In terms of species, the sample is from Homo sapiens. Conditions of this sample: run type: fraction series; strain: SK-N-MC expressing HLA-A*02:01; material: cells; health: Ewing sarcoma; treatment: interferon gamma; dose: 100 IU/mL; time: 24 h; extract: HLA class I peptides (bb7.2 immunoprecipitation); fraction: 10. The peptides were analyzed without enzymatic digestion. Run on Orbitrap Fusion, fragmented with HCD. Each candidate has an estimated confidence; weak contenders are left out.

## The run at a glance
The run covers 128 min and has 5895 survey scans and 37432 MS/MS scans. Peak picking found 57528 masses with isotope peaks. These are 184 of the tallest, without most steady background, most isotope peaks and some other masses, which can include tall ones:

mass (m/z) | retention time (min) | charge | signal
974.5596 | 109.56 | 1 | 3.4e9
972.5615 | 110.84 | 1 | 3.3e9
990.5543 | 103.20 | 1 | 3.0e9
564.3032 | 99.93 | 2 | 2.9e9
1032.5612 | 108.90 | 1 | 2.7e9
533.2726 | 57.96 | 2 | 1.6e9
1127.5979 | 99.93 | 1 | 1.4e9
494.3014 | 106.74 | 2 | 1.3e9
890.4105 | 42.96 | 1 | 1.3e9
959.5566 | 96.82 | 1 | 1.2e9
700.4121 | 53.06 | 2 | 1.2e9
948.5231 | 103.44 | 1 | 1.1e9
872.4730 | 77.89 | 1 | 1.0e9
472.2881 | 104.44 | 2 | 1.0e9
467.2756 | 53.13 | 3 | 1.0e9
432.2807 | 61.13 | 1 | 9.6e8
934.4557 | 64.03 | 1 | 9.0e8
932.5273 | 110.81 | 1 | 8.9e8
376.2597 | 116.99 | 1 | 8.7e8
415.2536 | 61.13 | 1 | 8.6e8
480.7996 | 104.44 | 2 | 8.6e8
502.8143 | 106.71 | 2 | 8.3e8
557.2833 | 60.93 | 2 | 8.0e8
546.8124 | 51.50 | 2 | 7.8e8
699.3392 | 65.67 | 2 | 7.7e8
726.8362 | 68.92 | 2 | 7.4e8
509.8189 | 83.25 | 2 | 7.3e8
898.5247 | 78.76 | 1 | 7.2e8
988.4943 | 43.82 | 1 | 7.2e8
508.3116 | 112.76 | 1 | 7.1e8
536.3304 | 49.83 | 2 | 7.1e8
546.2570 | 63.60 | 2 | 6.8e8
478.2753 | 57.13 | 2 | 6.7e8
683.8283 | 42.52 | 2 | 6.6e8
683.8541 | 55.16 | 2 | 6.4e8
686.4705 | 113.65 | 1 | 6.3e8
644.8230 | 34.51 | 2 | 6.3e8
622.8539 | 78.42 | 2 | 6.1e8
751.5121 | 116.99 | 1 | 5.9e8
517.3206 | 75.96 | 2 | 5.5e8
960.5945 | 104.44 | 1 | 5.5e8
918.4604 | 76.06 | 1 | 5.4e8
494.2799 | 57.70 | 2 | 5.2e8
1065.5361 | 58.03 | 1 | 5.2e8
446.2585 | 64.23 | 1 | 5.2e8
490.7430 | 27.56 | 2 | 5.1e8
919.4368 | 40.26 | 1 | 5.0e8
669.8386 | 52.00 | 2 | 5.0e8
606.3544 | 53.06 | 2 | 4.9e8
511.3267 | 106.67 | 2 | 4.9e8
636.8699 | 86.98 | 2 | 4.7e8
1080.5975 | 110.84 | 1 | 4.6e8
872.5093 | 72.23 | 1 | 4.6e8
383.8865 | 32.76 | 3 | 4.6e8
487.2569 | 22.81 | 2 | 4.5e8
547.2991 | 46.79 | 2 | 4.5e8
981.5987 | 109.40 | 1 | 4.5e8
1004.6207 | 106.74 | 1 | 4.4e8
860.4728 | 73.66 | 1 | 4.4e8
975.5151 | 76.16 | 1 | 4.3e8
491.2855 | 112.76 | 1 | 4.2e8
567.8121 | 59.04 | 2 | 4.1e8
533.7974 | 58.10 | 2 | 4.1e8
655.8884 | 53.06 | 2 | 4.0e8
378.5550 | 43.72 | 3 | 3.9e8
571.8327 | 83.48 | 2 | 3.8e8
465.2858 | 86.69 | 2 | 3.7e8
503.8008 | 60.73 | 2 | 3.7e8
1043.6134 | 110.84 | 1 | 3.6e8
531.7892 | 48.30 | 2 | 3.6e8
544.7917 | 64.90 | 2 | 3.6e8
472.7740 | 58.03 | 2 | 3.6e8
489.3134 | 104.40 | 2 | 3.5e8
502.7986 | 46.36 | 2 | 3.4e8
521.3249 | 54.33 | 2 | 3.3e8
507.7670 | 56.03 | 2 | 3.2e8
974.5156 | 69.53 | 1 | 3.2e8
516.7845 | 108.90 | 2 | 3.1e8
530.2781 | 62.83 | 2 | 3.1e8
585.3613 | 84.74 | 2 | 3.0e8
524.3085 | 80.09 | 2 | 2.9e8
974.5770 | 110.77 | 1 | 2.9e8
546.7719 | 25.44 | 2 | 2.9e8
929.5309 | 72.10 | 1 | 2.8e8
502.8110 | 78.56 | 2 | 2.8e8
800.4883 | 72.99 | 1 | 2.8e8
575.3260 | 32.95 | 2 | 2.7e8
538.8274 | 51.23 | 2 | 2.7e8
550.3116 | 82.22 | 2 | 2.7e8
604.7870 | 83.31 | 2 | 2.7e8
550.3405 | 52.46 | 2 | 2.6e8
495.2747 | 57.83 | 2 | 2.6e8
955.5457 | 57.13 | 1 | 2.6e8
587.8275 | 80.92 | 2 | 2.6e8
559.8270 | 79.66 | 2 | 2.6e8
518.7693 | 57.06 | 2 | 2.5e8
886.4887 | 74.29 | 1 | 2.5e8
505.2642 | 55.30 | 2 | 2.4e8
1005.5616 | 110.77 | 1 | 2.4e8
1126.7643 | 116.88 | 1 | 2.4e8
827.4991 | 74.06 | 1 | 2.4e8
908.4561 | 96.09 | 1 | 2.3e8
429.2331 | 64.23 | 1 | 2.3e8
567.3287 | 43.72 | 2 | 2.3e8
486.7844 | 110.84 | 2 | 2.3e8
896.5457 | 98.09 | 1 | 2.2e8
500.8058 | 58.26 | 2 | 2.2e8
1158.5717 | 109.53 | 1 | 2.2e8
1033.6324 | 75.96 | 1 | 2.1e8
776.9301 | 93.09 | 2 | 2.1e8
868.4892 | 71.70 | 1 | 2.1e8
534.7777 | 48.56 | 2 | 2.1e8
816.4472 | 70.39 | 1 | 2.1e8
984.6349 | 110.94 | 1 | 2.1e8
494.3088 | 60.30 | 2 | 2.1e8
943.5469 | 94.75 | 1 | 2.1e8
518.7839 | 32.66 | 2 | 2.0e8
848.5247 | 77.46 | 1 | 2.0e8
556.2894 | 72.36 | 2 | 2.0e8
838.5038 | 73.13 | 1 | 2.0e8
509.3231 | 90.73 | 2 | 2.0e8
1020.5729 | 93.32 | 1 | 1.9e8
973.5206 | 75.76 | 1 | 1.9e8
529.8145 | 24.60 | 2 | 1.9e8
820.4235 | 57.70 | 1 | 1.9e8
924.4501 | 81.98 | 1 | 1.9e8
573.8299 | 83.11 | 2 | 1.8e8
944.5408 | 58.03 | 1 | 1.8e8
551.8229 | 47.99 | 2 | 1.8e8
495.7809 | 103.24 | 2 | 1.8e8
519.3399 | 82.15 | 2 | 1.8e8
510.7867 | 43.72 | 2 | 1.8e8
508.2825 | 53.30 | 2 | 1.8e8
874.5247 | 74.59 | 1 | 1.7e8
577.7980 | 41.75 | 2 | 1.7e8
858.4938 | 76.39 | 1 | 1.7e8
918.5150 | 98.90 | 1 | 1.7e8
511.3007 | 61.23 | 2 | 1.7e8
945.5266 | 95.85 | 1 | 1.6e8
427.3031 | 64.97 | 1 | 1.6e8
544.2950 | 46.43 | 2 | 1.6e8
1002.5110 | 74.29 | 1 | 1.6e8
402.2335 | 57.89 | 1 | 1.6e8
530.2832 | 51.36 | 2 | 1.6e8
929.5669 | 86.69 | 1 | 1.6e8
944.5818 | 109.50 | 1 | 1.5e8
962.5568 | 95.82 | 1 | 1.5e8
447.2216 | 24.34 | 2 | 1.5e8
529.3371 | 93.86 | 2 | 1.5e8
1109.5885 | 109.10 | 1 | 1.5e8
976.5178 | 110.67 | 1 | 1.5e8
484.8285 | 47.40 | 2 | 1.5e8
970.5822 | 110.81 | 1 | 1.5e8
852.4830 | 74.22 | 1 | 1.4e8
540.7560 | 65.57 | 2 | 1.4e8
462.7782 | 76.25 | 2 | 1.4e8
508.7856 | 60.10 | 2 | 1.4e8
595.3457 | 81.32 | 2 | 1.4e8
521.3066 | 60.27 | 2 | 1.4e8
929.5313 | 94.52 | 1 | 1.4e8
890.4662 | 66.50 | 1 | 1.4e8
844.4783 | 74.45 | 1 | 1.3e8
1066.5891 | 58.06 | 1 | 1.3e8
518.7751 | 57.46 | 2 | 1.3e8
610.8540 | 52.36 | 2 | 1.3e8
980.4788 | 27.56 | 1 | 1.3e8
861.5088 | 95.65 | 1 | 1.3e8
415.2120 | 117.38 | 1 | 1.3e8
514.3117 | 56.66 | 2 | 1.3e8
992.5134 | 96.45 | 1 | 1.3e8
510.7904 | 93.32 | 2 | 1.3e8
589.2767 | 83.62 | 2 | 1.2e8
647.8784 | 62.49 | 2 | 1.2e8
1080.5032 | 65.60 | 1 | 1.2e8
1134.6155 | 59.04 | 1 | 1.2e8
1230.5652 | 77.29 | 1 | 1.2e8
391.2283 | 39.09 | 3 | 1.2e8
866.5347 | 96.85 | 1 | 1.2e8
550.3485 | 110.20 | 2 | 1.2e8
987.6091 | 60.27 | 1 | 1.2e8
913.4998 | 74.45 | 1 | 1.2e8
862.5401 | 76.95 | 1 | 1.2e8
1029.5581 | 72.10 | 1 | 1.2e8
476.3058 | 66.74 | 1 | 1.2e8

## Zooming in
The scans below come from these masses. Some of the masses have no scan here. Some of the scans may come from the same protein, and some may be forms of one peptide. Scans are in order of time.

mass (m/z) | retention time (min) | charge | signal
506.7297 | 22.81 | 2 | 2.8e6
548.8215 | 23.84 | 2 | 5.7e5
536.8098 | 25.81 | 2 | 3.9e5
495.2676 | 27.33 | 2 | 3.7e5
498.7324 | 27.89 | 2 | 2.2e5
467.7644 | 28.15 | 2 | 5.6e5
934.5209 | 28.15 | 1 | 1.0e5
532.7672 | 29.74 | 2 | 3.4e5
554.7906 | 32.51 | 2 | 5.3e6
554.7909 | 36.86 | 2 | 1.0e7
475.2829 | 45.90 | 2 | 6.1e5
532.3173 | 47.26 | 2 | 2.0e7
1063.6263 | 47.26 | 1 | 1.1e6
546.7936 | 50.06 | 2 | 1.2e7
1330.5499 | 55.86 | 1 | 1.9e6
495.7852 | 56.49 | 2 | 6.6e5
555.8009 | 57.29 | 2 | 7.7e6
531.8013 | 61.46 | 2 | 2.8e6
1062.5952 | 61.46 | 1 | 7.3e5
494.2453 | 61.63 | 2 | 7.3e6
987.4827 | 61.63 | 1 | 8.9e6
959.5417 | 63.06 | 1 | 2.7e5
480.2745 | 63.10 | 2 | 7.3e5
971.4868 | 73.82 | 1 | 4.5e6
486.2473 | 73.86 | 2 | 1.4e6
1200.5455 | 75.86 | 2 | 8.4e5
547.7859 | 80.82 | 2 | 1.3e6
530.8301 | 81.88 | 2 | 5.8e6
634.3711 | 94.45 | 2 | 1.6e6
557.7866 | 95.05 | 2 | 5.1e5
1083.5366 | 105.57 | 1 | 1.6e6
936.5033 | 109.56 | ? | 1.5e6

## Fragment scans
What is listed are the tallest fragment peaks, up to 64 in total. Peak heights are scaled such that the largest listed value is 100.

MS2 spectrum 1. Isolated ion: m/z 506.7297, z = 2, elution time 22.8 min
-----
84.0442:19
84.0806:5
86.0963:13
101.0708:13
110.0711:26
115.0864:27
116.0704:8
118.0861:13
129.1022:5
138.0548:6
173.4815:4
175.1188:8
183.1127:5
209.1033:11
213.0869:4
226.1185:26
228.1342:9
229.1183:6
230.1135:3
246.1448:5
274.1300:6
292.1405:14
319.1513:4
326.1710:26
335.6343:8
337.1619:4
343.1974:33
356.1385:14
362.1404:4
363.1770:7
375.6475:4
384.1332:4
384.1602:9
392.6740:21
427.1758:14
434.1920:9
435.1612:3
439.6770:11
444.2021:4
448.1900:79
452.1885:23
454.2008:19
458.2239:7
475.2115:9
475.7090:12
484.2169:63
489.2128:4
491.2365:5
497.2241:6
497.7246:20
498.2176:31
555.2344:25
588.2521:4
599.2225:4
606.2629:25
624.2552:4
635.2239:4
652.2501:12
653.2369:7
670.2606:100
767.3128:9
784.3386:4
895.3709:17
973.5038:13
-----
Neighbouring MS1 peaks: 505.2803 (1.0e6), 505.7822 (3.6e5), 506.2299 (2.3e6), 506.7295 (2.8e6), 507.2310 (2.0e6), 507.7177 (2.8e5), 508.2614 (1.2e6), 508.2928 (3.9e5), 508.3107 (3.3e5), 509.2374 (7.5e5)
Assigned peaks: 84.0442: Q-17 immonium | 101.0708: Q immonium | 110.0711: H immonium | 118.0861: y1 | 209.1033: int(HA) | 213.0869: int(DP) | 226.1185: int(PQ) | 228.1342: y2-18 | 229.1183: y2-17 | 246.1448: y2 | 292.1405: b3-64 | 326.1710: y3-17 | 335.6343: b6^2+ | 337.1619: int(HAQ) | 343.1974: y3 | 356.1385: b3 | 363.1770: b4-64 | 375.6475: b7-17^2+ | 384.1602: b7^2+ | 427.1758: b4 | 439.6770: b8-17^2+ | 448.1900: b8^2+ | 452.1885: int(HAQD) | 458.2239: y4 | 491.2365: b5-64 | 497.7246: parent-18^2+ | 498.2176: parent-17^2+ | 555.2344: b5 | 606.2629: b6-64 | 652.2501: b6-18 | 653.2369: b6-17 | 670.2606: b6 | 767.3128: b7 | 895.3709: b8
Top candidate: AM[+15.9949]HAQDPQV
Estimated probability: 99%

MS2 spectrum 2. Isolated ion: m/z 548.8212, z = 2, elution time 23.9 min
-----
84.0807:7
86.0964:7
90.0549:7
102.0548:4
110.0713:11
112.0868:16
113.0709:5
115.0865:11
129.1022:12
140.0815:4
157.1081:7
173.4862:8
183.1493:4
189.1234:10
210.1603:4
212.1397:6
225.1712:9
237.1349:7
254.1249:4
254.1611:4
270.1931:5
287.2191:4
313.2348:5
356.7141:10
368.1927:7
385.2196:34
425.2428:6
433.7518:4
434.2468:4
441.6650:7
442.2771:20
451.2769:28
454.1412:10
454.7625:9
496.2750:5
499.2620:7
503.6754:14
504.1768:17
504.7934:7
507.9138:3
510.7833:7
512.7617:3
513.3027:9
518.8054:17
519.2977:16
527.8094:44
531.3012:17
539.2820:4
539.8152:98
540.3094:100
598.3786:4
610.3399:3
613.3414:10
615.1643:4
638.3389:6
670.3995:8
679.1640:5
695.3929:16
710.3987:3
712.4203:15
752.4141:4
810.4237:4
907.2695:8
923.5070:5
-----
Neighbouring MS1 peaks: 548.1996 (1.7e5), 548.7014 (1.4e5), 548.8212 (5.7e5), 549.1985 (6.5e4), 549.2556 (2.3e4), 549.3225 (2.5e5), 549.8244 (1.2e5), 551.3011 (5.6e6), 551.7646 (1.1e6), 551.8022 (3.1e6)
Assigned peaks: 86.0964: L/I immonium | 90.0549: y1 | 112.0868: R-17 immonium | 189.1234: y2 | 254.1611: int(RP) | 270.1931: b2 | 356.7141: y6^2+ | 368.1927: b3-17 | 385.2196: b3 | 442.2771: y4 | 454.7625: b7^2+ | 499.2620: b4 | 539.8152: parent-18^2+ | 540.3094: parent-17^2+ | 598.3786: y5 | 638.3389: b5-17 | 695.3929: y6-17 | 712.4203: y6 | 752.4141: b6 | 810.4237: y7-17 | 923.5070: y8-17
Top candidate: RLDNRPRVA
Estimated probability: 99%

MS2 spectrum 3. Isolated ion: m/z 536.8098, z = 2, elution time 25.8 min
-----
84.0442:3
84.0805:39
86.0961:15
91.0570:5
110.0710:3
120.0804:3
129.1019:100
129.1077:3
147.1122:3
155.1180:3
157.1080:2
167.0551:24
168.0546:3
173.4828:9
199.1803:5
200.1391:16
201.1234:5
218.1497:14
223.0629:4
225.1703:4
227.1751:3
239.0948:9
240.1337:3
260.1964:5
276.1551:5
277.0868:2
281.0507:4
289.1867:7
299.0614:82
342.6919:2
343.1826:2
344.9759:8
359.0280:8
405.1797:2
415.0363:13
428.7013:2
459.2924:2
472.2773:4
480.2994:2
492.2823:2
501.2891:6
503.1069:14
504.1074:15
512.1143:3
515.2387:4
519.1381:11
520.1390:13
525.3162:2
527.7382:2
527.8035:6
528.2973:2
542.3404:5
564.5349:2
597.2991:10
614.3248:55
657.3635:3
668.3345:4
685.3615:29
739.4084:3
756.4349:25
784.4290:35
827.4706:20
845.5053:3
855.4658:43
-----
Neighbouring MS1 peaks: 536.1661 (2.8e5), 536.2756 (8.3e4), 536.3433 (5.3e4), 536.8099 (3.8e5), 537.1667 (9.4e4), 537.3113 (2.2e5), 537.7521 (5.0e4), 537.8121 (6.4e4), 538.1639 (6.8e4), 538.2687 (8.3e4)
Assigned peaks: 84.0442: Q-17 immonium | 84.0805: K-17 immonium | 86.0961: L/I immonium | 200.1391: y2-18 | 201.1234: y2-17 | 218.1497: y2 | 289.1867: y3 | 343.1826: b6^2+ | 459.2924: y5 | 492.2823: b9^2+ | 527.8035: parent-18^2+ | 528.2973: parent-17^2+ | 597.2991: b5-17 | 614.3248: b5 | 657.3635: a6 | 668.3345: b6-17 | 685.3615: b6 | 756.4349: a7 | 784.4290: b7 | 827.4706: a8 | 855.4658: b8
Top candidate: RLTQDAVAKA
Estimated probability: 99%

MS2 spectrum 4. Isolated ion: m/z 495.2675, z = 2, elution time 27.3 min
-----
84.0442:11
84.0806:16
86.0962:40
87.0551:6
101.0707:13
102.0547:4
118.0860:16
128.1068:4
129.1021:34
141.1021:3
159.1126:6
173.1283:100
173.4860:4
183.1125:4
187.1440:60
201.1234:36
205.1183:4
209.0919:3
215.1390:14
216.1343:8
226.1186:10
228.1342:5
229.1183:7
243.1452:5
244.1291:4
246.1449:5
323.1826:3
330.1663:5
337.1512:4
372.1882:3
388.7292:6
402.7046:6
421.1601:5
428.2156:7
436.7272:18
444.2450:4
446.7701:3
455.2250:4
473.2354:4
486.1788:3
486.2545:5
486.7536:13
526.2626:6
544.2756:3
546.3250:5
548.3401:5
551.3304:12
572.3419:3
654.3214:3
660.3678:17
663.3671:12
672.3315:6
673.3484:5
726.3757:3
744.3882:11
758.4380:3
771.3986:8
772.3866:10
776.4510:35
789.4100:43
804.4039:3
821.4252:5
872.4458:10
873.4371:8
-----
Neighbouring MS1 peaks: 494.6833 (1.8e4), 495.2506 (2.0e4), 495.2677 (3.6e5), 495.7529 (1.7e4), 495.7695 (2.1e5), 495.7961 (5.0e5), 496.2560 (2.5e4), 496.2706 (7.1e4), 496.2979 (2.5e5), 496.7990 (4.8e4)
Assigned peaks: 84.0442: E-18 immonium | 84.0806: K-17 immonium | 86.0962: L/I immonium | 87.0551: N immonium | 101.0707: Q immonium | 102.0547: E immonium | 118.0860: y1 | 173.1283: a2 | 183.1125: b2-18 | 201.1234: b2 | 228.1342: y2-18 | 229.1183: y2-17 | 243.1452: int(NK) | 246.1449: y2 | 330.1663: b3 | 372.1882: int(ENK) | 428.2156: b8-17^2+ | 436.7272: b8^2+ | 473.2354: int(ENKT) | 486.7536: parent-17^2+ | 546.3250: y5 | 660.3678: y6 | 673.3484: b6 | 726.3757: b7-18 | 744.3882: b7 | 771.3986: y7-18 | 772.3866: y7-17 | 789.4100: y7 | 872.4458: b8
Top candidate: SLENKTAQV
Estimated probability: 99%

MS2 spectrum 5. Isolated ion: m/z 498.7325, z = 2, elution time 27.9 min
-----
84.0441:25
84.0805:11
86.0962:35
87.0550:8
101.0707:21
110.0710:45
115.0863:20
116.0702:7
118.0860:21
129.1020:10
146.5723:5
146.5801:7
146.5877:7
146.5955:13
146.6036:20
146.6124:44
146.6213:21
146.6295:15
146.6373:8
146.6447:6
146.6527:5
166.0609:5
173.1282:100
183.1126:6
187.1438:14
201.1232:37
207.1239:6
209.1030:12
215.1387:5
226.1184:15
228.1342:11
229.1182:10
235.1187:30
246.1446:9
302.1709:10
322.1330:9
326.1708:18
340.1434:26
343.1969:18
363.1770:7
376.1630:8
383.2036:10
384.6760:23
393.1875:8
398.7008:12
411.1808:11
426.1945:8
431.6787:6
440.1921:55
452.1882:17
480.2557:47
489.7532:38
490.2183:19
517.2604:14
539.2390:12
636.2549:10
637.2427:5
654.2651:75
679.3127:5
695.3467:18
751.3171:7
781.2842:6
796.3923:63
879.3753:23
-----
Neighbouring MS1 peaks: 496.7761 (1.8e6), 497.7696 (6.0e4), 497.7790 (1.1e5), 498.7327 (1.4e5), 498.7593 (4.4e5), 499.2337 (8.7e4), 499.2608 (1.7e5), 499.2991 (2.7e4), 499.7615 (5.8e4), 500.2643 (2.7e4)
Relative to scan 1, this peptide measures about 15.99 Da lighter. The peaks in common include that scan's y1, y2 and y3. Moved by the same mass: scan 1's b3 to 340.1434, b4 to 411.1808, b5 to 539.2390, b6 to 654.2651, b7 to 751.3171.
Assigned peaks: 84.0441: Q-17 immonium | 101.0707: Q immonium | 110.0710: H immonium | 118.0860: y1 | 228.1342: y2-18 | 229.1182: y2-17 | 246.1446: y2 | 322.1330: b3-18 | 326.1708: y3-17 | 340.1434: b3 | 343.1969: y3 | 376.1630: b7^2+ | 411.1808: b4 | 431.6787: b8-17^2+ | 440.1921: b8^2+ | 452.1882: int(HAQD) | 490.2183: parent-17^2+ | 539.2390: b5 | 636.2549: b6-18 | 637.2427: b6-17 | 654.2651: b6 | 751.3171: b7 | 879.3753: b8
Top candidate: AMHAQDPQV
Estimated probability: 99%
Probably mixed in: SLTSQPHQV (2+, m/z 498.76): 201.1232: b2 | 302.1709: b3 | 383.2036: y3 | 480.2557: y4 | 517.2604: b5 | 695.3467: y6 | 796.3923: y7

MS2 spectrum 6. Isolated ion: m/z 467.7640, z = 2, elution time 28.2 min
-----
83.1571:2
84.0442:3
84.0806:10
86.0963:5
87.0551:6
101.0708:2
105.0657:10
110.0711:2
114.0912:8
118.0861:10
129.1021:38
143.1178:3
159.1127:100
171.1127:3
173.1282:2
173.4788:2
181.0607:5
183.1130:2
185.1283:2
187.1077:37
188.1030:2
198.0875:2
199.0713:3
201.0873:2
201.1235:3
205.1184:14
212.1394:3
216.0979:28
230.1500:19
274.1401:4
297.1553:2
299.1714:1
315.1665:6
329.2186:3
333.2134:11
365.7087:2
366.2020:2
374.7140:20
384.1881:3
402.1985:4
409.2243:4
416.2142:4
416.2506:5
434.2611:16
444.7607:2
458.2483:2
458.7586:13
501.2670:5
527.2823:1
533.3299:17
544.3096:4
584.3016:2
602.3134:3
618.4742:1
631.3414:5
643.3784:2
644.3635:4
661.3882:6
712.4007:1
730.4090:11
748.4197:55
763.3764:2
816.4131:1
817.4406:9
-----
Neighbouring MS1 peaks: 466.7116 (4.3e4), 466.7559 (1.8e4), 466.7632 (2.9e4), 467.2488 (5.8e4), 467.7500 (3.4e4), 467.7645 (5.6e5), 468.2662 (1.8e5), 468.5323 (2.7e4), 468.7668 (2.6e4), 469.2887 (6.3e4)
Assigned peaks: 84.0442: Q-17 immonium | 84.0806: K-17 immonium | 101.0708: Q immonium | 118.0861: y1 | 159.1127: a2 | 173.1282: int(VT-28) | 183.1130: int(VT-18) | 187.1077: b2 | 188.1030: int(SQ-28) | 198.0875: int(SQ-18) | 201.1235: int(VT) | 205.1184: y2 | 212.1394: int(TK-18) | 216.0979: int(SQ) | 230.1500: int(TK) | 274.1401: b3 | 297.1553: int(VSQ-18) | 315.1665: int(VSQ) | 329.2186: int(VTK) | 333.2134: y3 | 365.7087: b7^2+ | 366.2020: y7-17^2+ | 374.7140: y7^2+ | 384.1881: b4-18 | 402.1985: b4 | 409.2243: b8^2+ | 416.2142: int(SQVT) | 416.2506: y4-18 | 434.2611: y4 | 458.7586: parent-18^2+ | 501.2670: b5 | 533.3299: y5 | 584.3016: b6-18 | 602.3134: b6 | 643.3784: y6-18 | 644.3635: y6-17 | 661.3882: y6 | 712.4007: b7-18 | 730.4090: b7 | 748.4197: y7 | 817.4406: b8
Top candidate: SVSQVTKSV
Estimated probability: 99%

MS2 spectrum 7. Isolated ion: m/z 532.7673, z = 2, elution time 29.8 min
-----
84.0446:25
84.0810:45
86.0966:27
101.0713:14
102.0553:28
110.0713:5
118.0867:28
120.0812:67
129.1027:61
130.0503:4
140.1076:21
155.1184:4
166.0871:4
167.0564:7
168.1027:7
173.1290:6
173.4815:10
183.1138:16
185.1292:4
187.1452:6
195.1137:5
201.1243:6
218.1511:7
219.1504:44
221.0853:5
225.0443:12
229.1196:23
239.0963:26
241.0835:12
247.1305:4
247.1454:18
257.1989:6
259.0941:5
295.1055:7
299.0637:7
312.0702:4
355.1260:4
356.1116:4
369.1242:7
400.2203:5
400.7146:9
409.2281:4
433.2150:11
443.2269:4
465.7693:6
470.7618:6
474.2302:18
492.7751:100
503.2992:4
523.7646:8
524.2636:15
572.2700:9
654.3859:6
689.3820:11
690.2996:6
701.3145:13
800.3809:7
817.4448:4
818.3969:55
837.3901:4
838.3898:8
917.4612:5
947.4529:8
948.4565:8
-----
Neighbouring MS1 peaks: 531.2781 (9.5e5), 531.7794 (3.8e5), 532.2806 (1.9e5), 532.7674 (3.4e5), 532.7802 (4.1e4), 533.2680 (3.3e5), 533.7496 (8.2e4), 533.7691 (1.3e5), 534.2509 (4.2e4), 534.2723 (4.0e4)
Assigned peaks: 84.0446: E-18 immonium | 84.0810: K-17 immonium | 101.0713: Q immonium | 102.0553: E immonium | 118.0867: y1 | 120.0812: F immonium | 219.1504: a2 | 229.1196: y2-18 | 247.1305: y2 | 247.1454: b2 | 443.2269: int(KQGE) | 474.2302: b8^2+ | 503.2992: b4 | 523.7646: parent-18^2+ | 690.2996: y6 | 800.3809: y7-18 | 917.4612: y8 | 947.4529: b8 | 948.4565: b8 13C
Top candidate: FVKQGEEEV
Estimated probability: 99%

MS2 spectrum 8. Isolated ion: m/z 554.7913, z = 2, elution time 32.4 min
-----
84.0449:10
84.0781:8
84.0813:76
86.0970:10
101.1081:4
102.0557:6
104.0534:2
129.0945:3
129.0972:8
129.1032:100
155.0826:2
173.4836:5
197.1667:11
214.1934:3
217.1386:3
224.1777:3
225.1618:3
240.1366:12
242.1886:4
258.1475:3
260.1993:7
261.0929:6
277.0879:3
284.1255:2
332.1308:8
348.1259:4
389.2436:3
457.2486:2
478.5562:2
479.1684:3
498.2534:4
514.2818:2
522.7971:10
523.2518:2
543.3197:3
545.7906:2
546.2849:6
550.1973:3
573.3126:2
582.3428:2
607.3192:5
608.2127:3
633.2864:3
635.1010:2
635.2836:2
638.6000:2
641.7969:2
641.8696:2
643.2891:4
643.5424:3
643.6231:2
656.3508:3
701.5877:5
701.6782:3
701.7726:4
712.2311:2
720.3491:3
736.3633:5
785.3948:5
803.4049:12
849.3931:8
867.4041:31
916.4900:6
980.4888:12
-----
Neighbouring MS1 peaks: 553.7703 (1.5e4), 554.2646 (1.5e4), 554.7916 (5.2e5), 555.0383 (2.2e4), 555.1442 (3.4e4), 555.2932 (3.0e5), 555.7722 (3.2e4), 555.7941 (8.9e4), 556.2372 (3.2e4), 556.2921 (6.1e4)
Assigned peaks: 84.0449: E-18 immonium | 84.0813: K-17 immonium | 86.0970: L/I immonium | 101.1081: a1 | 102.0557: E immonium | 104.0534: M immonium | 214.1934: a2 | 224.1777: b2-18 | 225.1618: b2-17 | 242.1886: b2 | 260.1993: y2 | 332.1308: int(MEA) | 348.1259: int(EAM[+15.9949]) | 389.2436: y3 | 479.1684: int(MEAM[+15.9949]) | 522.7971: parent-64^2+ | 543.3197: y5-64 | 545.7906: parent-18^2+ | 546.2849: parent-17^2+ | 573.3126: b5 | 607.3192: y5 | 656.3508: b6-64 | 720.3491: b6 | 736.3633: y6 | 785.3948: b7-64 | 803.4049: y7-64 | 849.3931: b7 | 867.4041: y7 | 916.4900: y8-64 | 980.4888: y8
Top candidate: KIMEAM[+15.9949]EKL
Estimated probability: 99%

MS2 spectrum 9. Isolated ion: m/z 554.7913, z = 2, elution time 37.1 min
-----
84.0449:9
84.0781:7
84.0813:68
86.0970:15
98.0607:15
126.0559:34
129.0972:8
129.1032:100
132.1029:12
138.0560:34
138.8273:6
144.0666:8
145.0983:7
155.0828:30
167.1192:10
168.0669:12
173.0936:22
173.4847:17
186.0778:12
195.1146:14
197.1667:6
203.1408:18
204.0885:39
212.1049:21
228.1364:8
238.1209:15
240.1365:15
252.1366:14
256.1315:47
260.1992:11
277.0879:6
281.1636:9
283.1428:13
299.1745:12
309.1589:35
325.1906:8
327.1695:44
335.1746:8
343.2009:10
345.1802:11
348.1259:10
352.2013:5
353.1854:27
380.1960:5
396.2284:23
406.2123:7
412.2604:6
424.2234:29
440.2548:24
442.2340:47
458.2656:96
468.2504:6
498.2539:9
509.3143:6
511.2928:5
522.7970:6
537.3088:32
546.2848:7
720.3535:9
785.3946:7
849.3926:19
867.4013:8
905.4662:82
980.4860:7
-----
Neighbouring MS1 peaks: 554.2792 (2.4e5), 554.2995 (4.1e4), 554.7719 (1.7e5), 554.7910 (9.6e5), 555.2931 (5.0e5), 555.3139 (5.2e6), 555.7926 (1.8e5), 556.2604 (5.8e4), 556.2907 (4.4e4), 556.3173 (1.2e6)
The same precursor as scan 8, but 5 min later. The peaks in common include scan 8's b6, b7, y2, y7 and y8.
Assigned peaks: 84.0449: E-18 immonium | 84.0813: K-17 immonium | 86.0970: L/I immonium | 132.1029: y1 | 260.1992: y2 | 522.7970: parent-64^2+ | 546.2848: parent-17^2+ | 720.3535: b6 | 785.3946: b7-64 | 849.3926: b7 | 867.4013: y7 | 980.4860: y8
Top candidate: KIMEAM[+15.9949]EKL
Estimated probability: 75%
Could also be: KIM[+15.9949]EAMEKL 15%

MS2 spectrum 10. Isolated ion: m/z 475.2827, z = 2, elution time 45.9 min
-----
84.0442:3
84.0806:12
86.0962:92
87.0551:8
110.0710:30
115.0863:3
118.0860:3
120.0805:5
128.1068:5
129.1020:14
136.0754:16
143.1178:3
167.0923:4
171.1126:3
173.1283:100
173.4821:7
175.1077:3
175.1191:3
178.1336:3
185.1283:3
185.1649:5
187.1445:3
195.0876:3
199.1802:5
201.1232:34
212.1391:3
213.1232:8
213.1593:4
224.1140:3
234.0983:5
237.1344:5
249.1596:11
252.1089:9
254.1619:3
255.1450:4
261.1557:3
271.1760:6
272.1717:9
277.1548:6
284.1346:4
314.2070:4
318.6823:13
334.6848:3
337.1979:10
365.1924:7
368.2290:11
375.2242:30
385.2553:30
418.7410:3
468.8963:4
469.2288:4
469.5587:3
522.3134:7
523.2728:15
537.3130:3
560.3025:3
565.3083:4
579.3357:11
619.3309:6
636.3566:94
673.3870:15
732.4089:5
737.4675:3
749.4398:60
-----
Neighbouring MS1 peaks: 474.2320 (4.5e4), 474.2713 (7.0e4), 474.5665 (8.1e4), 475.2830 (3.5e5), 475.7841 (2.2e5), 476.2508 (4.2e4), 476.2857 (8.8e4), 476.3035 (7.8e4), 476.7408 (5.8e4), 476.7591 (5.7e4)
Assigned peaks: 86.0962: L/I immonium | 110.0710: H immonium | 143.1178: int(LG-28) | 167.0923: int(GH-28) | 171.1126: int(LG) | 173.1283: a2 | 195.0876: int(GH) | 201.1232: b2 | 252.1089: int(GGH) | 254.1619: int(PR) | 271.1760: y2-17 | 314.2070: b3 | 318.6823: y6^2+ | 365.1924: int(LGGH) | 368.2290: y3-17 | 375.2242: y7^2+ | 385.2553: y3 | 522.3134: y4 | 537.3130: a6 | 565.3083: b6 | 579.3357: y5 | 619.3309: y6-17 | 636.3566: y6 | 732.4089: y7-17 | 749.4398: y7
Top candidate: SLLGGHPRL
Estimated probability: 99%

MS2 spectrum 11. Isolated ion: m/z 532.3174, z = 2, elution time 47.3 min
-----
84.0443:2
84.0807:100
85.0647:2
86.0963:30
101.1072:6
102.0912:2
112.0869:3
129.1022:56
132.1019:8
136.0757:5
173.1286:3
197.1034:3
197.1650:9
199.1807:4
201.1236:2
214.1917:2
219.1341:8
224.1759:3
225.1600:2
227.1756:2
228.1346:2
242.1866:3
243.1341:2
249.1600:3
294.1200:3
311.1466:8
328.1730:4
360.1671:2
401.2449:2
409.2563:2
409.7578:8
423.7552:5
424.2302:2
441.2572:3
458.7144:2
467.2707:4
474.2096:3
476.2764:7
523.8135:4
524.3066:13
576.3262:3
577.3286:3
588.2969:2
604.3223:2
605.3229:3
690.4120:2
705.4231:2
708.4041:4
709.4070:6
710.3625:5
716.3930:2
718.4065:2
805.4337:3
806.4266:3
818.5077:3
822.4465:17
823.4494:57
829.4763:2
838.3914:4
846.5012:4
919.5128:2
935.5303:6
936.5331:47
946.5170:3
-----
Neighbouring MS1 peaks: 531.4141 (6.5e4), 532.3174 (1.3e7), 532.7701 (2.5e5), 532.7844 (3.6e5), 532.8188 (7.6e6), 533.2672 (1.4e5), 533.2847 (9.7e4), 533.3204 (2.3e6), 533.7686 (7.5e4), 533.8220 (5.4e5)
Assigned peaks: 84.0807: K-17 immonium | 86.0963: L/I immonium | 101.1072: a1 | 112.0869: R-17 immonium | 132.1019: y1 | 136.0757: Y immonium | 201.1236: y2-18 | 214.1917: a2 | 219.1341: y2 | 224.1759: b2-18 | 225.1600: b2-17 | 242.1866: b2 | 708.4041: y6 | 822.4465: y7 | 935.5303: y8
Top candidate: KLNGRYISL
Estimated probability: 99%

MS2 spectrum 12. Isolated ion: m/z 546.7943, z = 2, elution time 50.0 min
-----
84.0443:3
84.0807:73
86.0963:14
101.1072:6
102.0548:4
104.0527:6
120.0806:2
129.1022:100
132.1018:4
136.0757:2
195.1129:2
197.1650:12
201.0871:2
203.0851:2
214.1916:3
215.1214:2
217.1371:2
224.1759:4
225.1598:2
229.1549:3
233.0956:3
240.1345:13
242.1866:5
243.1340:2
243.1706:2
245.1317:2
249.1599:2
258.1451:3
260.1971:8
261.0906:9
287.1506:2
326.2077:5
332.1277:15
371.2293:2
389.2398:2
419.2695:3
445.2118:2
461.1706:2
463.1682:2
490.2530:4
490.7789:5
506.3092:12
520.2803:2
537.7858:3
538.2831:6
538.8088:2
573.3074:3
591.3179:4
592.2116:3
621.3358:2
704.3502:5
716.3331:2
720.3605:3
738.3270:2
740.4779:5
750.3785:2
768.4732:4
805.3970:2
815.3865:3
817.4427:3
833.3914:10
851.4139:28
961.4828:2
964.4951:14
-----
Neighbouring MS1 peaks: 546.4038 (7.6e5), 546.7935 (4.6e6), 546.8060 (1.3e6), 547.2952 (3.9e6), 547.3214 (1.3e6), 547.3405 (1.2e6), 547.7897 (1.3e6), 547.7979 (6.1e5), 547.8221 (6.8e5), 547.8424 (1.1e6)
Relative to scan 8, this peptide measures about 15.99 Da lighter. Recurring here: scan 8's b2, b5, y2 and y3. Moved by the same mass: that scan's b6 to 704.3502, b7 to 833.3914, y5 to 591.3179, y6 to 720.3605.
Assigned peaks: 84.0443: E-18 immonium | 84.0807: K-17 immonium | 86.0963: L/I immonium | 101.1072: a1 | 102.0548: E immonium | 104.0527: M immonium | 132.1018: y1 | 214.1916: a2 | 224.1759: b2-18 | 225.1598: b2-17 | 242.1866: b2 | 243.1706: y2-17 | 260.1971: y2 | 332.1277: int(MEA) | 371.2293: y3-18 | 389.2398: y3 | 445.2118: int(IMEA) | 461.1706: int(EAME) | 463.1682: int(MEAM) | 520.2803: y4 | 537.7858: parent-18^2+ | 538.2831: parent-17^2+ | 573.3074: b5 | 591.3179: y5 | 704.3502: b6 | 720.3605: y6 | 805.3970: a7 | 815.3865: b7-18 | 833.3914: b7 | 961.4828: b8
Top candidate: KIMEAMEKL
Estimated probability: 99%

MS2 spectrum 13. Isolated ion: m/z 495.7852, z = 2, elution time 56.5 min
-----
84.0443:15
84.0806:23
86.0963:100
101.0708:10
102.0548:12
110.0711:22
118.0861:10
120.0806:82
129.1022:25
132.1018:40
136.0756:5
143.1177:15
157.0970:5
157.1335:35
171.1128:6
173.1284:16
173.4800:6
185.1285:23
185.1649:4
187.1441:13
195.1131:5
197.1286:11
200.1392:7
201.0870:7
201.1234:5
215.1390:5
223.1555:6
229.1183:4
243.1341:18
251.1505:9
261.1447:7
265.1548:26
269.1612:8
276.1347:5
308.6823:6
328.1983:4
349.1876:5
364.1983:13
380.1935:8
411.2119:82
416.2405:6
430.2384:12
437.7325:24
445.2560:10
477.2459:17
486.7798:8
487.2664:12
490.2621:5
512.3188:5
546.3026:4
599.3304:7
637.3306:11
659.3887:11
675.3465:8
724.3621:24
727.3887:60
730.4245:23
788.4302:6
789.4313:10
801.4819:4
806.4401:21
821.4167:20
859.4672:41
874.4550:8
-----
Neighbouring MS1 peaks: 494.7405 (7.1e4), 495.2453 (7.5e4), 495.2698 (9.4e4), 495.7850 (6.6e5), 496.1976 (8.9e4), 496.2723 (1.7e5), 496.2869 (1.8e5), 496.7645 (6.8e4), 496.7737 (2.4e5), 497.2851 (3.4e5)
Assigned peaks: 84.0443: E-18 immonium | 84.0806: K-17 immonium | 86.0963: L/I immonium | 101.0708: Q immonium | 102.0548: E immonium | 120.0806: F immonium | 132.1018: y1 | 157.1335: a2 | 185.1285: b2 | 200.1392: int(AK) | 201.0870: int(AE) | 243.1341: y2-18 | 261.1447: y2 | 276.1347: int(QF) | 328.1983: int(AKQ) | 430.2384: b8^2+ | 486.7798: parent-18^2+ | 487.2664: parent-17^2+ | 512.3188: b5 | 659.3887: b6 | 730.4245: b7 | 788.4302: y7-18 | 806.4401: y7 | 859.4672: b8
Top candidate: ALAKQFAEI
Estimated probability: 99%
Probably mixed in: GLPSFSREV (2+, m/z 496.26): 118.0861: y1 | 171.1128: b2 | 490.2621: y4 | 637.3306: y5 | 724.3621: y6 | 821.4167: y7

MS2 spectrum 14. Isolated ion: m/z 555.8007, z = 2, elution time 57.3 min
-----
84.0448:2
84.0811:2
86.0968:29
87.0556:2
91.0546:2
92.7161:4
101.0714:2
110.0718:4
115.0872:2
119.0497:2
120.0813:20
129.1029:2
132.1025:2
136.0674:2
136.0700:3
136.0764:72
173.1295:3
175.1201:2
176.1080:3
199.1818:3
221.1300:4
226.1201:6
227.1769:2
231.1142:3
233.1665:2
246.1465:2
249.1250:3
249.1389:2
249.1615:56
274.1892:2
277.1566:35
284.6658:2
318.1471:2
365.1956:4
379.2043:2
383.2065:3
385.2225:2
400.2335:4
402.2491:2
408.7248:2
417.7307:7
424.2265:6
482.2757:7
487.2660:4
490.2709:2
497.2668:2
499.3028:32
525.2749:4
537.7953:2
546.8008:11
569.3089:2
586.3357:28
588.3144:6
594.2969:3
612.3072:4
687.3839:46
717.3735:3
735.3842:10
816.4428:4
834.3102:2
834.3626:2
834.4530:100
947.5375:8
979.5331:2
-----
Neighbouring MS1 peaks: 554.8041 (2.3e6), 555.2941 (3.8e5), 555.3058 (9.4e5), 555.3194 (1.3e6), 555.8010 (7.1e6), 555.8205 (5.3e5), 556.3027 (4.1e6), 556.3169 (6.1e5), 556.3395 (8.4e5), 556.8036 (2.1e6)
Assigned peaks: 84.0448: Q-17 immonium | 86.0968: L/I immonium | 101.0714: Q immonium | 120.0813: F immonium | 136.0764: Y immonium | 221.1300: int(FT-28) | 226.1201: int(PQ) | 231.1142: int(FT-18) | 249.1250: int(FT) | 249.1615: a2 | 274.1892: y2 | 277.1566: b2 | 284.6658: y5-18^2+ | 385.2225: y3-17 | 402.2491: y3 | 408.7248: y7-18^2+ | 417.7307: y7^2+ | 424.2265: b3 | 482.2757: y4-17 | 497.2668: b8^2+ | 499.3028: y4 | 525.2749: b4 | 546.8008: parent-18^2+ | 569.3089: y5-17 | 586.3357: y5 | 594.2969: b5-18 | 612.3072: b5 | 687.3839: y6 | 816.4428: y7-18 | 834.4530: y7 | 947.5375: y8
Top candidate: YLFTSPQRV
Estimated probability: 99%

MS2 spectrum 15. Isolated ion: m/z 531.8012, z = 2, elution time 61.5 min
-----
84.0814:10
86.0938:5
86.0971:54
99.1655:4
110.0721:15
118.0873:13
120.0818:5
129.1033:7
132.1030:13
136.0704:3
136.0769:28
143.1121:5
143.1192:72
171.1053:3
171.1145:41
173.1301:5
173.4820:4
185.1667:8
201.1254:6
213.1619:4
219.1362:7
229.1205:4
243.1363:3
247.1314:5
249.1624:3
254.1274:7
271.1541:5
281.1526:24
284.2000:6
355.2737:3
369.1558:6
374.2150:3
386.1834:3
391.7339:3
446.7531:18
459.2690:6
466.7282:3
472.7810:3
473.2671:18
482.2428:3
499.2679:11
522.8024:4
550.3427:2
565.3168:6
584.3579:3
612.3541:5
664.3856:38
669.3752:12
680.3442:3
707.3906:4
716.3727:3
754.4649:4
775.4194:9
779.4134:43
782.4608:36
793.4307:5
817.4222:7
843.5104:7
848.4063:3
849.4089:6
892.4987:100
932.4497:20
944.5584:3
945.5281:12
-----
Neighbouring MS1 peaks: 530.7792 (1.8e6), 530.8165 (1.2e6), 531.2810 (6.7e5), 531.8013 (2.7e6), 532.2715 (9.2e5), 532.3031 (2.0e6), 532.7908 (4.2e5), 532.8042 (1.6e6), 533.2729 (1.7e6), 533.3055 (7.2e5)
Assigned peaks: 86.0971: L/I immonium | 118.0873: y1 | 136.0769: Y immonium | 143.1192: a2 | 171.1145: b2 | 185.1667: int(VL-28) | 201.1254: int(LD-28) | 213.1619: int(VL) | 229.1205: int(LD) | 271.1541: int(NR) | 281.1526: y2 | 284.2000: b3 | 386.1834: int(DNR) | 391.7339: b7^2+ | 446.7531: y7^2+ | 473.2671: b8^2+ | 499.2679: int(LDNR) | 522.8024: parent-18^2+ | 550.3427: y4 | 664.3856: y5 | 669.3752: b6 | 754.4649: a7 | 779.4134: y6 | 782.4608: b7 | 892.4987: y7 | 945.5281: b8
Top candidate: AVLDNRIYV
Estimated probability: 99%
Probably mixed in: KLIEECTDL (2+, m/z 532.27): 132.1030: y1 | 247.1314: y2 | 355.2737: b3 | 716.3727: b6 | 817.4222: b7 | 932.4497: b8

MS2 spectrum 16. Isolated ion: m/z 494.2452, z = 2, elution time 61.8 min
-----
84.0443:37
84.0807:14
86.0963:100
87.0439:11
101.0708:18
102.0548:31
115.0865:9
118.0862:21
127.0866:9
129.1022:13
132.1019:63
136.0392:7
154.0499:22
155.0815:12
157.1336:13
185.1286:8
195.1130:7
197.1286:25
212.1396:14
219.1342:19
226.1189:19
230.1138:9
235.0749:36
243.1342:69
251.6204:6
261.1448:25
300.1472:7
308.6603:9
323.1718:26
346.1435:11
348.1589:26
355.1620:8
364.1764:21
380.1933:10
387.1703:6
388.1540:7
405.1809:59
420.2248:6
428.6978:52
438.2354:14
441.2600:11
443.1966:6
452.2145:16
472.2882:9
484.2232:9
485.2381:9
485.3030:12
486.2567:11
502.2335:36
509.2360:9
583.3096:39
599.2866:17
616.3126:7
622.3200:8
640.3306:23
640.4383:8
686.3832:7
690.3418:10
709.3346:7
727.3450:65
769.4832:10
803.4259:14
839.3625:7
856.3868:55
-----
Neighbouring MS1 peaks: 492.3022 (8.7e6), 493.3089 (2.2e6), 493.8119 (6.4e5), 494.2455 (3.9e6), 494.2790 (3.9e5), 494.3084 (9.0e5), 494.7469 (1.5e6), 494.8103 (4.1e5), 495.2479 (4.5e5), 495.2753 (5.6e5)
Assigned peaks: 84.0443: E-18 immonium | 86.0963: L/I immonium | 101.0708: Q immonium | 102.0548: E immonium | 127.0866: int(GP-28) | 132.1019: y1 | 155.0815: int(GP) | 195.1130: int(PP) | 226.1189: int(PQ) | 235.0749: b2 | 243.1342: y2-18 | 261.1448: y2 | 323.1718: int(PPQ) | 348.1589: b3 | 355.1620: int(PQE) | 380.1933: int(GPPQ) | 387.1703: b4-18 | 405.1809: b4 | 438.2354: b5-64 | 452.2145: int(PPQE) | 484.2232: b5-18 | 485.2381: parent-18^2+ | 486.2567: y4 | 502.2335: b5 | 583.3096: y5 | 599.2866: b6 | 622.3200: y6-18 | 640.3306: y6 | 709.3346: b7-18 | 727.3450: b7 | 839.3625: b8-17 | 856.3868: b8
Top candidate: SM[+15.9949]LGPPQEL
Estimated probability: 99%

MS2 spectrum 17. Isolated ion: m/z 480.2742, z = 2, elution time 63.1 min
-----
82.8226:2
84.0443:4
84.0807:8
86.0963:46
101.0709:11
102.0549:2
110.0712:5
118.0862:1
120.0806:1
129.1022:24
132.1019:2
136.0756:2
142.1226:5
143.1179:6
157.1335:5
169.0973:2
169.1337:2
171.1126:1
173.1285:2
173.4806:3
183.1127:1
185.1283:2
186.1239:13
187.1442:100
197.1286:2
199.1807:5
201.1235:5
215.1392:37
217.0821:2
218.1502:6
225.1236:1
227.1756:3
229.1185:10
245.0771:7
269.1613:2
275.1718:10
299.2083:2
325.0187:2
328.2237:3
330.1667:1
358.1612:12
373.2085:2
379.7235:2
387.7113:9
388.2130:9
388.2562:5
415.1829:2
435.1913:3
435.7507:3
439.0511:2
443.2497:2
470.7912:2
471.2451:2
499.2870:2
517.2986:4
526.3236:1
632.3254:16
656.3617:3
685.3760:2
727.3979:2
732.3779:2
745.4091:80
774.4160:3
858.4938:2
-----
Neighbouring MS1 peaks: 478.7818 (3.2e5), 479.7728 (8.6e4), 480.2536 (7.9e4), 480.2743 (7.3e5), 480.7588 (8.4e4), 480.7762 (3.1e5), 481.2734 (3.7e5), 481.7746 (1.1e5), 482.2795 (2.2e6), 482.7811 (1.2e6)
Assigned peaks: 84.0443: E-18 immonium | 84.0807: K-17 immonium | 86.0963: L/I immonium | 102.0549: E immonium | 143.1179: int(LG-28) | 171.1126: int(LG) | 186.1239: int(GK) | 187.1442: a2 | 197.1286: b2-18 | 199.1807: int(II-28) | 201.1235: y2-17 | 215.1392: b2 | 217.0821: int(DE-28) | 218.1502: y2 | 227.1756: int(II) | 229.1185: int(ID) | 245.0771: int(DE) | 275.1718: y3 | 299.2083: int(LGK) | 328.2237: b3 | 358.1612: int(IDE) | 373.2085: y7^2+ | 388.2562: y4 | 415.1829: int(DELG) | 435.7507: b8^2+ | 443.2497: b4 | 471.2451: int(IIDE) | 499.2870: y5-18 | 517.2986: y5 | 632.3254: y6 | 685.3760: b6 | 727.3979: y7-18 | 745.4091: y7 | 858.4938: y8
Top candidate: TIIDELGKA
Estimated probability: 99%

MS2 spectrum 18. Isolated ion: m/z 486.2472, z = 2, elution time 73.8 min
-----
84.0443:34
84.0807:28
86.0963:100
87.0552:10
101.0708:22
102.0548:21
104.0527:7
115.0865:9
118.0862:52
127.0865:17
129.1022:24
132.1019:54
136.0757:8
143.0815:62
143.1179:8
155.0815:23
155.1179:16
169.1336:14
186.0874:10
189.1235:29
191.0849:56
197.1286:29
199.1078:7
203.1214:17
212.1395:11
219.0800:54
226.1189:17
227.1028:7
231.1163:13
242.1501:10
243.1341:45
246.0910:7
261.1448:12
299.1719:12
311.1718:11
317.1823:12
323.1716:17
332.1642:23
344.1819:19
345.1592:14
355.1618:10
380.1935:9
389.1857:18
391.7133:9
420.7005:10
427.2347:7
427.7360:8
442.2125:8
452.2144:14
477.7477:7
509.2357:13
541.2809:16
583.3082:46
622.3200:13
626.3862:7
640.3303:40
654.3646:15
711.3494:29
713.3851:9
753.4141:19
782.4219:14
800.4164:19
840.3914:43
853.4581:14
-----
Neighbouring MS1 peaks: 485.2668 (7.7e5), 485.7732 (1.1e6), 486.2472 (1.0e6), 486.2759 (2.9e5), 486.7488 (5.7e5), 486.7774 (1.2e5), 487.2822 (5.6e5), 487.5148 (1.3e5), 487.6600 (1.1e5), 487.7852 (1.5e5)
Relative to scan 16, this peptide measures about 16.00 Da lighter. Recurring here: scan 16's y1, y2, y5 and y6. Shifted by that mass: scan 16's b2 to 219.0800, b3 to 332.1642, b4 to 389.1857, b7 to 711.3494, b8 to 840.3914.
Assigned peaks: 84.0443: E-18 immonium | 86.0963: L/I immonium | 101.0708: Q immonium | 102.0548: E immonium | 104.0527: M immonium | 127.0865: int(GP-28) | 132.1019: y1 | 155.0815: int(GP) | 191.0849: a2 | 219.0800: b2 | 226.1189: int(PQ) | 243.1341: y2-18 | 261.1448: y2 | 323.1716: int(PPQ) | 332.1642: b3 | 355.1618: int(PQE) | 380.1935: int(GPPQ) | 389.1857: b4 | 452.2144: int(PPQE) | 583.3082: y5 | 622.3200: y6-18 | 640.3303: y6 | 711.3494: b7 | 753.4141: y7 | 840.3914: b8
Top candidate: SMLGPPQEL
Estimated probability: 99%

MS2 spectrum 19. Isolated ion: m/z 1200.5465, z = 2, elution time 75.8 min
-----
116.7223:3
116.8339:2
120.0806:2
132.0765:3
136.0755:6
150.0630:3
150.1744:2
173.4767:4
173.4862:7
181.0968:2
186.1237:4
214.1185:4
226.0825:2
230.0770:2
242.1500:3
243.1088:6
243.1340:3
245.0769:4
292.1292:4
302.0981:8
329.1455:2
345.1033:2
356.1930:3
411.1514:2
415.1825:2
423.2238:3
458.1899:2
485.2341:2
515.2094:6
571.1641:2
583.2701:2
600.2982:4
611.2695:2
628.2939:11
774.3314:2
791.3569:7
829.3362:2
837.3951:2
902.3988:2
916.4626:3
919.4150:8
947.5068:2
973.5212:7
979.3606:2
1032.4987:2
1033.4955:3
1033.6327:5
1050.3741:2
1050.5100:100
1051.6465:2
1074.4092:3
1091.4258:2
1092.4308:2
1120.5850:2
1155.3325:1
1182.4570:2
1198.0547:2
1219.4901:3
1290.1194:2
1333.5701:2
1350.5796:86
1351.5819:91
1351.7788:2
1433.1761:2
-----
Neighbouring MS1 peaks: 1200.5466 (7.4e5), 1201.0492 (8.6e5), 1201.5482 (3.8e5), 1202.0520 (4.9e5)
Assigned peaks: none made
Top candidate: unassigned

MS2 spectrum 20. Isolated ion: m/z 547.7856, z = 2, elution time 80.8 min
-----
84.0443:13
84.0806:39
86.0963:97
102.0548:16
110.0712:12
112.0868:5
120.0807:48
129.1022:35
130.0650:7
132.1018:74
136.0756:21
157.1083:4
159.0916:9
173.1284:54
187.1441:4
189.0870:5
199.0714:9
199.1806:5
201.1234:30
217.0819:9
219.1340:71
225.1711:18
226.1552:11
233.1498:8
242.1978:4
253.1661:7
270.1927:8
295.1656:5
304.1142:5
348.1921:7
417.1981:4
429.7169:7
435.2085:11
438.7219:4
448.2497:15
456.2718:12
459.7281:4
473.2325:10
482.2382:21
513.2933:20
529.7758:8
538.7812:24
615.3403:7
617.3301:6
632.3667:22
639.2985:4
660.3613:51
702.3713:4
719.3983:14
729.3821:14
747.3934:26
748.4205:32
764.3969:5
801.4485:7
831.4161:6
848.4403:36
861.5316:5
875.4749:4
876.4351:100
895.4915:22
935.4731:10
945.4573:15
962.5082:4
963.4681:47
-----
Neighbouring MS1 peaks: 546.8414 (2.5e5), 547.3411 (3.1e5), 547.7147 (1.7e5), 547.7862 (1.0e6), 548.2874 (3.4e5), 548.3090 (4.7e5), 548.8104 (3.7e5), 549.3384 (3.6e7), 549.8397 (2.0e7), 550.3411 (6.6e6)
Assigned peaks: 84.0443: E-18 immonium | 86.0963: L/I immonium | 102.0548: E immonium | 112.0868: R-17 immonium | 120.0807: F immonium | 132.1018: y1 | 159.0916: W immonium | 189.0870: int(SE-28) | 199.0714: int(SE-18) | 201.1234: y2-18 | 217.0819: int(SE) | 219.1340: y2 | 242.1978: a2 | 253.1661: b2-17 | 270.1927: b2 | 304.1142: int(SES) | 417.1981: y4-18 | 429.7169: b7-18^2+ | 435.2085: y4 | 438.7219: b7^2+ | 456.2718: b3 | 473.2325: b8-18^2+ | 482.2382: b8^2+ | 513.2933: b4 | 538.7812: parent-18^2+ | 632.3667: a5 | 639.2985: y6 | 660.3613: b5 | 719.3983: a6 | 729.3821: b6-18 | 747.3934: b6 | 848.4403: a7 | 876.4351: b7 | 935.4731: a8 | 945.4573: b8-18 | 963.4681: b8
Top candidate: RLWGFSESL
Estimated probability: 99%

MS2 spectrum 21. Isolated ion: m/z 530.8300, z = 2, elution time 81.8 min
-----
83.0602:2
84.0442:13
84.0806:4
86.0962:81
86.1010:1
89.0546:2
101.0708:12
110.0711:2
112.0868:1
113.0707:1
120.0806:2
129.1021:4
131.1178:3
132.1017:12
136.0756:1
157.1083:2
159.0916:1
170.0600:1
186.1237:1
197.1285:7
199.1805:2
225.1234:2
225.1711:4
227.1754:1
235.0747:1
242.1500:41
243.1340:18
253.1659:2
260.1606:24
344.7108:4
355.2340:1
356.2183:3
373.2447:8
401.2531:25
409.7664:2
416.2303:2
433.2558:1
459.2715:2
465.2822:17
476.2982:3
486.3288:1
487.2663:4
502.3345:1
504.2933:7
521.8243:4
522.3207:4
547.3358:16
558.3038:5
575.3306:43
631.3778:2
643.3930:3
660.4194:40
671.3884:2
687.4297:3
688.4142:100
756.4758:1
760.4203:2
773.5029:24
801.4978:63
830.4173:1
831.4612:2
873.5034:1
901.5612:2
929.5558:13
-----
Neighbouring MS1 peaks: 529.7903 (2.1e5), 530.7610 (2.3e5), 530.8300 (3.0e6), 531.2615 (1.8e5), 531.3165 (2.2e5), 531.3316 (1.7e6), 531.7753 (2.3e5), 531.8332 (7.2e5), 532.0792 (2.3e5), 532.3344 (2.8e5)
Assigned peaks: 84.0442: Q-17 immonium | 86.0962: L/I immonium | 101.0708: Q immonium | 112.0868: R-17 immonium | 132.1017: y1 | 136.0756: Y immonium | 199.1805: int(II-28) | 227.1754: int(II) | 242.1500: y2-18 | 243.1340: y2-17 | 253.1659: b2-17 | 260.1606: y2 | 344.7108: b6^2+ | 355.2340: y3-18 | 356.2183: y3-17 | 373.2447: y3 | 401.2531: b7^2+ | 416.2303: b3-17 | 433.2558: b3 | 465.2822: b8^2+ | 476.2982: a4 | 486.3288: y4 | 487.2663: b4-17 | 504.2933: b4 | 521.8243: parent-18^2+ | 522.3207: parent-17^2+ | 547.3358: a5 | 558.3038: b5-17 | 575.3306: b5 | 660.4194: a6 | 671.3884: b6-17 | 688.4142: b6 | 773.5029: a7 | 801.4978: b7 | 901.5612: a8 | 929.5558: b8
Top candidate: RLYAAIIQL
Estimated probability: 95%

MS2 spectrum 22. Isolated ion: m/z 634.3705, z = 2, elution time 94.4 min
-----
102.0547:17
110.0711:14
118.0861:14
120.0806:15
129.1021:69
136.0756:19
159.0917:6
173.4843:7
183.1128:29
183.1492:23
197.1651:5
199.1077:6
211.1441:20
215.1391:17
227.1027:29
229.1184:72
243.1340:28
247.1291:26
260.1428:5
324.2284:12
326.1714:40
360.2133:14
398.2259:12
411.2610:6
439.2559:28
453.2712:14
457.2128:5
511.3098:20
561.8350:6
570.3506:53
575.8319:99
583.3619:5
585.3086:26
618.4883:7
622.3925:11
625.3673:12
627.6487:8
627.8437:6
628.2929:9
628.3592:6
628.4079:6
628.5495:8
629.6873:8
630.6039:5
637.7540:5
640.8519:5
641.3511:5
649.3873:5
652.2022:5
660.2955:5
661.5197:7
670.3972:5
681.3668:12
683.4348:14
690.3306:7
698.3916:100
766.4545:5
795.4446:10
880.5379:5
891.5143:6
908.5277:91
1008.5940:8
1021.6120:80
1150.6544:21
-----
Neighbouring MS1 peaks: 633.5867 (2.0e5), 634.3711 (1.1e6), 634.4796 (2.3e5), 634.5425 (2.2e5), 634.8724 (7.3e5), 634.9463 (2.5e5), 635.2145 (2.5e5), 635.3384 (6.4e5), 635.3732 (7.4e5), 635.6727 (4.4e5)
Assigned peaks: 102.0547: E immonium | 118.0861: y1 | 183.1492: int(IP-28) | 199.1077: int(PE-28) | 211.1441: int(IP) | 215.1391: int(LE-28) | 227.1027: int(PE) | 229.1184: y2-18 | 243.1340: int(LE) | 247.1291: y2 | 260.1428: b2 | 324.2284: int(IPI) | 326.1714: int(PEV) | 360.2133: y3 | 398.2259: b7^2+ | 439.2559: int(PEVI) | 453.2712: int(PILE) | 457.2128: int(MPEV) | 511.3098: b9^2+ | 570.3506: y5 | 575.8319: b10^2+ | 585.3086: b5 | 625.3673: parent-18^2+ | 670.3972: a6 | 681.3668: b6-17 | 683.4348: y6 | 698.3916: b6 | 795.4446: b7 | 880.5379: a8 | 908.5277: b8 | 1008.5940: y9 | 1021.6120: b9 | 1150.6544: b10
Top candidate: KMPEVIPILEV
Estimated probability: 99%

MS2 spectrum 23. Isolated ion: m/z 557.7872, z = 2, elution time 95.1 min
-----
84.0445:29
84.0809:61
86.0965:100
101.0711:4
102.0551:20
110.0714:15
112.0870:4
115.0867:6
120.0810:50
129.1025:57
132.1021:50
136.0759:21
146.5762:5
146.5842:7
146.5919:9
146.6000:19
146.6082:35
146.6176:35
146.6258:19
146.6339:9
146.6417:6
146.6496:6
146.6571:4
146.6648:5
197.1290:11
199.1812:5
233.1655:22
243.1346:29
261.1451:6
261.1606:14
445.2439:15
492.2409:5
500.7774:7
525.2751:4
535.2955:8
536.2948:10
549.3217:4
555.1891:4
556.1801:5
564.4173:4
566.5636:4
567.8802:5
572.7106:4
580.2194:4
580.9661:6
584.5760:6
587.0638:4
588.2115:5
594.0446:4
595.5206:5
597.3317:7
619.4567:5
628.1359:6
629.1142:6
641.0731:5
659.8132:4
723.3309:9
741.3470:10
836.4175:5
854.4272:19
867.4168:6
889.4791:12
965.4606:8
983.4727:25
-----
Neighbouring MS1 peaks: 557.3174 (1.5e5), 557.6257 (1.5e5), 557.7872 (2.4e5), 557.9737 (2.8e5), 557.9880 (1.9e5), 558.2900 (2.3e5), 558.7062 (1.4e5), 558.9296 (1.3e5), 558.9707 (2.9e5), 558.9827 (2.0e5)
Assigned peaks: 84.0445: E-18 immonium | 86.0965: L/I immonium | 102.0551: E immonium | 120.0810: F immonium | 132.1021: y1 | 136.0759: Y immonium | 233.1655: a2 | 243.1346: y2-18 | 261.1451: y2 | 261.1606: b2 | 525.2751: b4 | 723.3309: b6-18 | 741.3470: b6 | 836.4175: b7-18 | 854.4272: b7 | 965.4606: b8-18 | 983.4727: b8
Top candidate: FIYTSELEL
Estimated probability: 99%

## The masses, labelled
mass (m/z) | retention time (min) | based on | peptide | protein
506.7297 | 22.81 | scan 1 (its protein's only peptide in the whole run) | AM[+15.9949]HAQDPQV | LDB2 (rests on one peptide)
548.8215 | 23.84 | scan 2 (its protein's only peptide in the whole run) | RLDNRPRVA | DONSON (rests on one peptide)
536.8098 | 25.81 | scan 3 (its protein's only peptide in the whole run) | RLTQDAVAKA | RTRAF (rests on one peptide)
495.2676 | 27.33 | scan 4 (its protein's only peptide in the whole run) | SLENKTAQV | ATP7B (rests on one peptide)
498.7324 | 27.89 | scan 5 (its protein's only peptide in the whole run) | AMHAQDPQV | LDB2 (rests on one peptide)
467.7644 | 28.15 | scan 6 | SVSQVTKSV | TPX2
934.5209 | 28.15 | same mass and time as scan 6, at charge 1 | SVSQVTKSV | TPX2
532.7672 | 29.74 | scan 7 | FVKQGEEEV | GLE1
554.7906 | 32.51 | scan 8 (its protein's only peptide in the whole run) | KIMEAM[+15.9949]EKL | PIN4 (rests on one peptide)
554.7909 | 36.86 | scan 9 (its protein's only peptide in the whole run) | KIMEAM[+15.9949]EKL (site uncertain) | PIN4 (rests on one peptide)
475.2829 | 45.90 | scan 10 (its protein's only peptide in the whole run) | SLLGGHPRL | JMJD1C (rests on one peptide)
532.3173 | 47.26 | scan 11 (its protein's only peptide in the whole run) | KLNGRYISL | NRN1 (rests on one peptide)
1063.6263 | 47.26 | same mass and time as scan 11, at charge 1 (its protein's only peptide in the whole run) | KLNGRYISL | NRN1 (rests on one peptide)
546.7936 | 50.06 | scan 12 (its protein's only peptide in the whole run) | KIMEAMEKL | PIN4 (rests on one peptide)
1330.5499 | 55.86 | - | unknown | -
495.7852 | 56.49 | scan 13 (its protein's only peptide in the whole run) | ALAKQFAEI | CYRIB (rests on one peptide)
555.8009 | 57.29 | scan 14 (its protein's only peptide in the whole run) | YLFTSPQRV | UNC50 (rests on one peptide)
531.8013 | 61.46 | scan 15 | AVLDNRIYV | KLHL22
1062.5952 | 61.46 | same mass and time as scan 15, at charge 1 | AVLDNRIYV | KLHL22
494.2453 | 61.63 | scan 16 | SM[+15.9949]LGPPQEL | WDR33
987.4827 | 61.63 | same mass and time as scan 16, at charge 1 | SM[+15.9949]LGPPQEL | WDR33
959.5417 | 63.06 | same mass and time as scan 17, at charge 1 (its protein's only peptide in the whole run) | TIIDELGKA | ATAT1 (rests on one peptide)
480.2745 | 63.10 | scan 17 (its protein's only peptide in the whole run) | TIIDELGKA | ATAT1 (rests on one peptide)
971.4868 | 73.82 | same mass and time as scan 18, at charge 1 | SMLGPPQEL | WDR33
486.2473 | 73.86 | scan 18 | SMLGPPQEL | WDR33
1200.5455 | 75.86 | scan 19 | unknown | -
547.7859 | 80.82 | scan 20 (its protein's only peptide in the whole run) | RLWGFSESL | PMPCB (rests on one peptide)
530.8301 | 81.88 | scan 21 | RLYAAIIQL | GLE1
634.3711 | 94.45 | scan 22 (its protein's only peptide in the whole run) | KMPEVIPILEV | SNAP47 (rests on one peptide)
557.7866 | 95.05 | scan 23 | FIYTSELEL | KLHL22
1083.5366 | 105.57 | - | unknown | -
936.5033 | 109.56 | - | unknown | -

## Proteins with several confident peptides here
- Scans 7 and 21: 2 peptides of mRNA export factor GLE1 (GLE1, Q53GS7). These scans cover residues 484-492 and 575-583 of its 698 residues.
- Scans 15 and 23: 2 peptides of Kelch-like protein 22 (KLHL22, Q53GT1). These scans cover residues 107-115 and 540-548 of its 634 residues.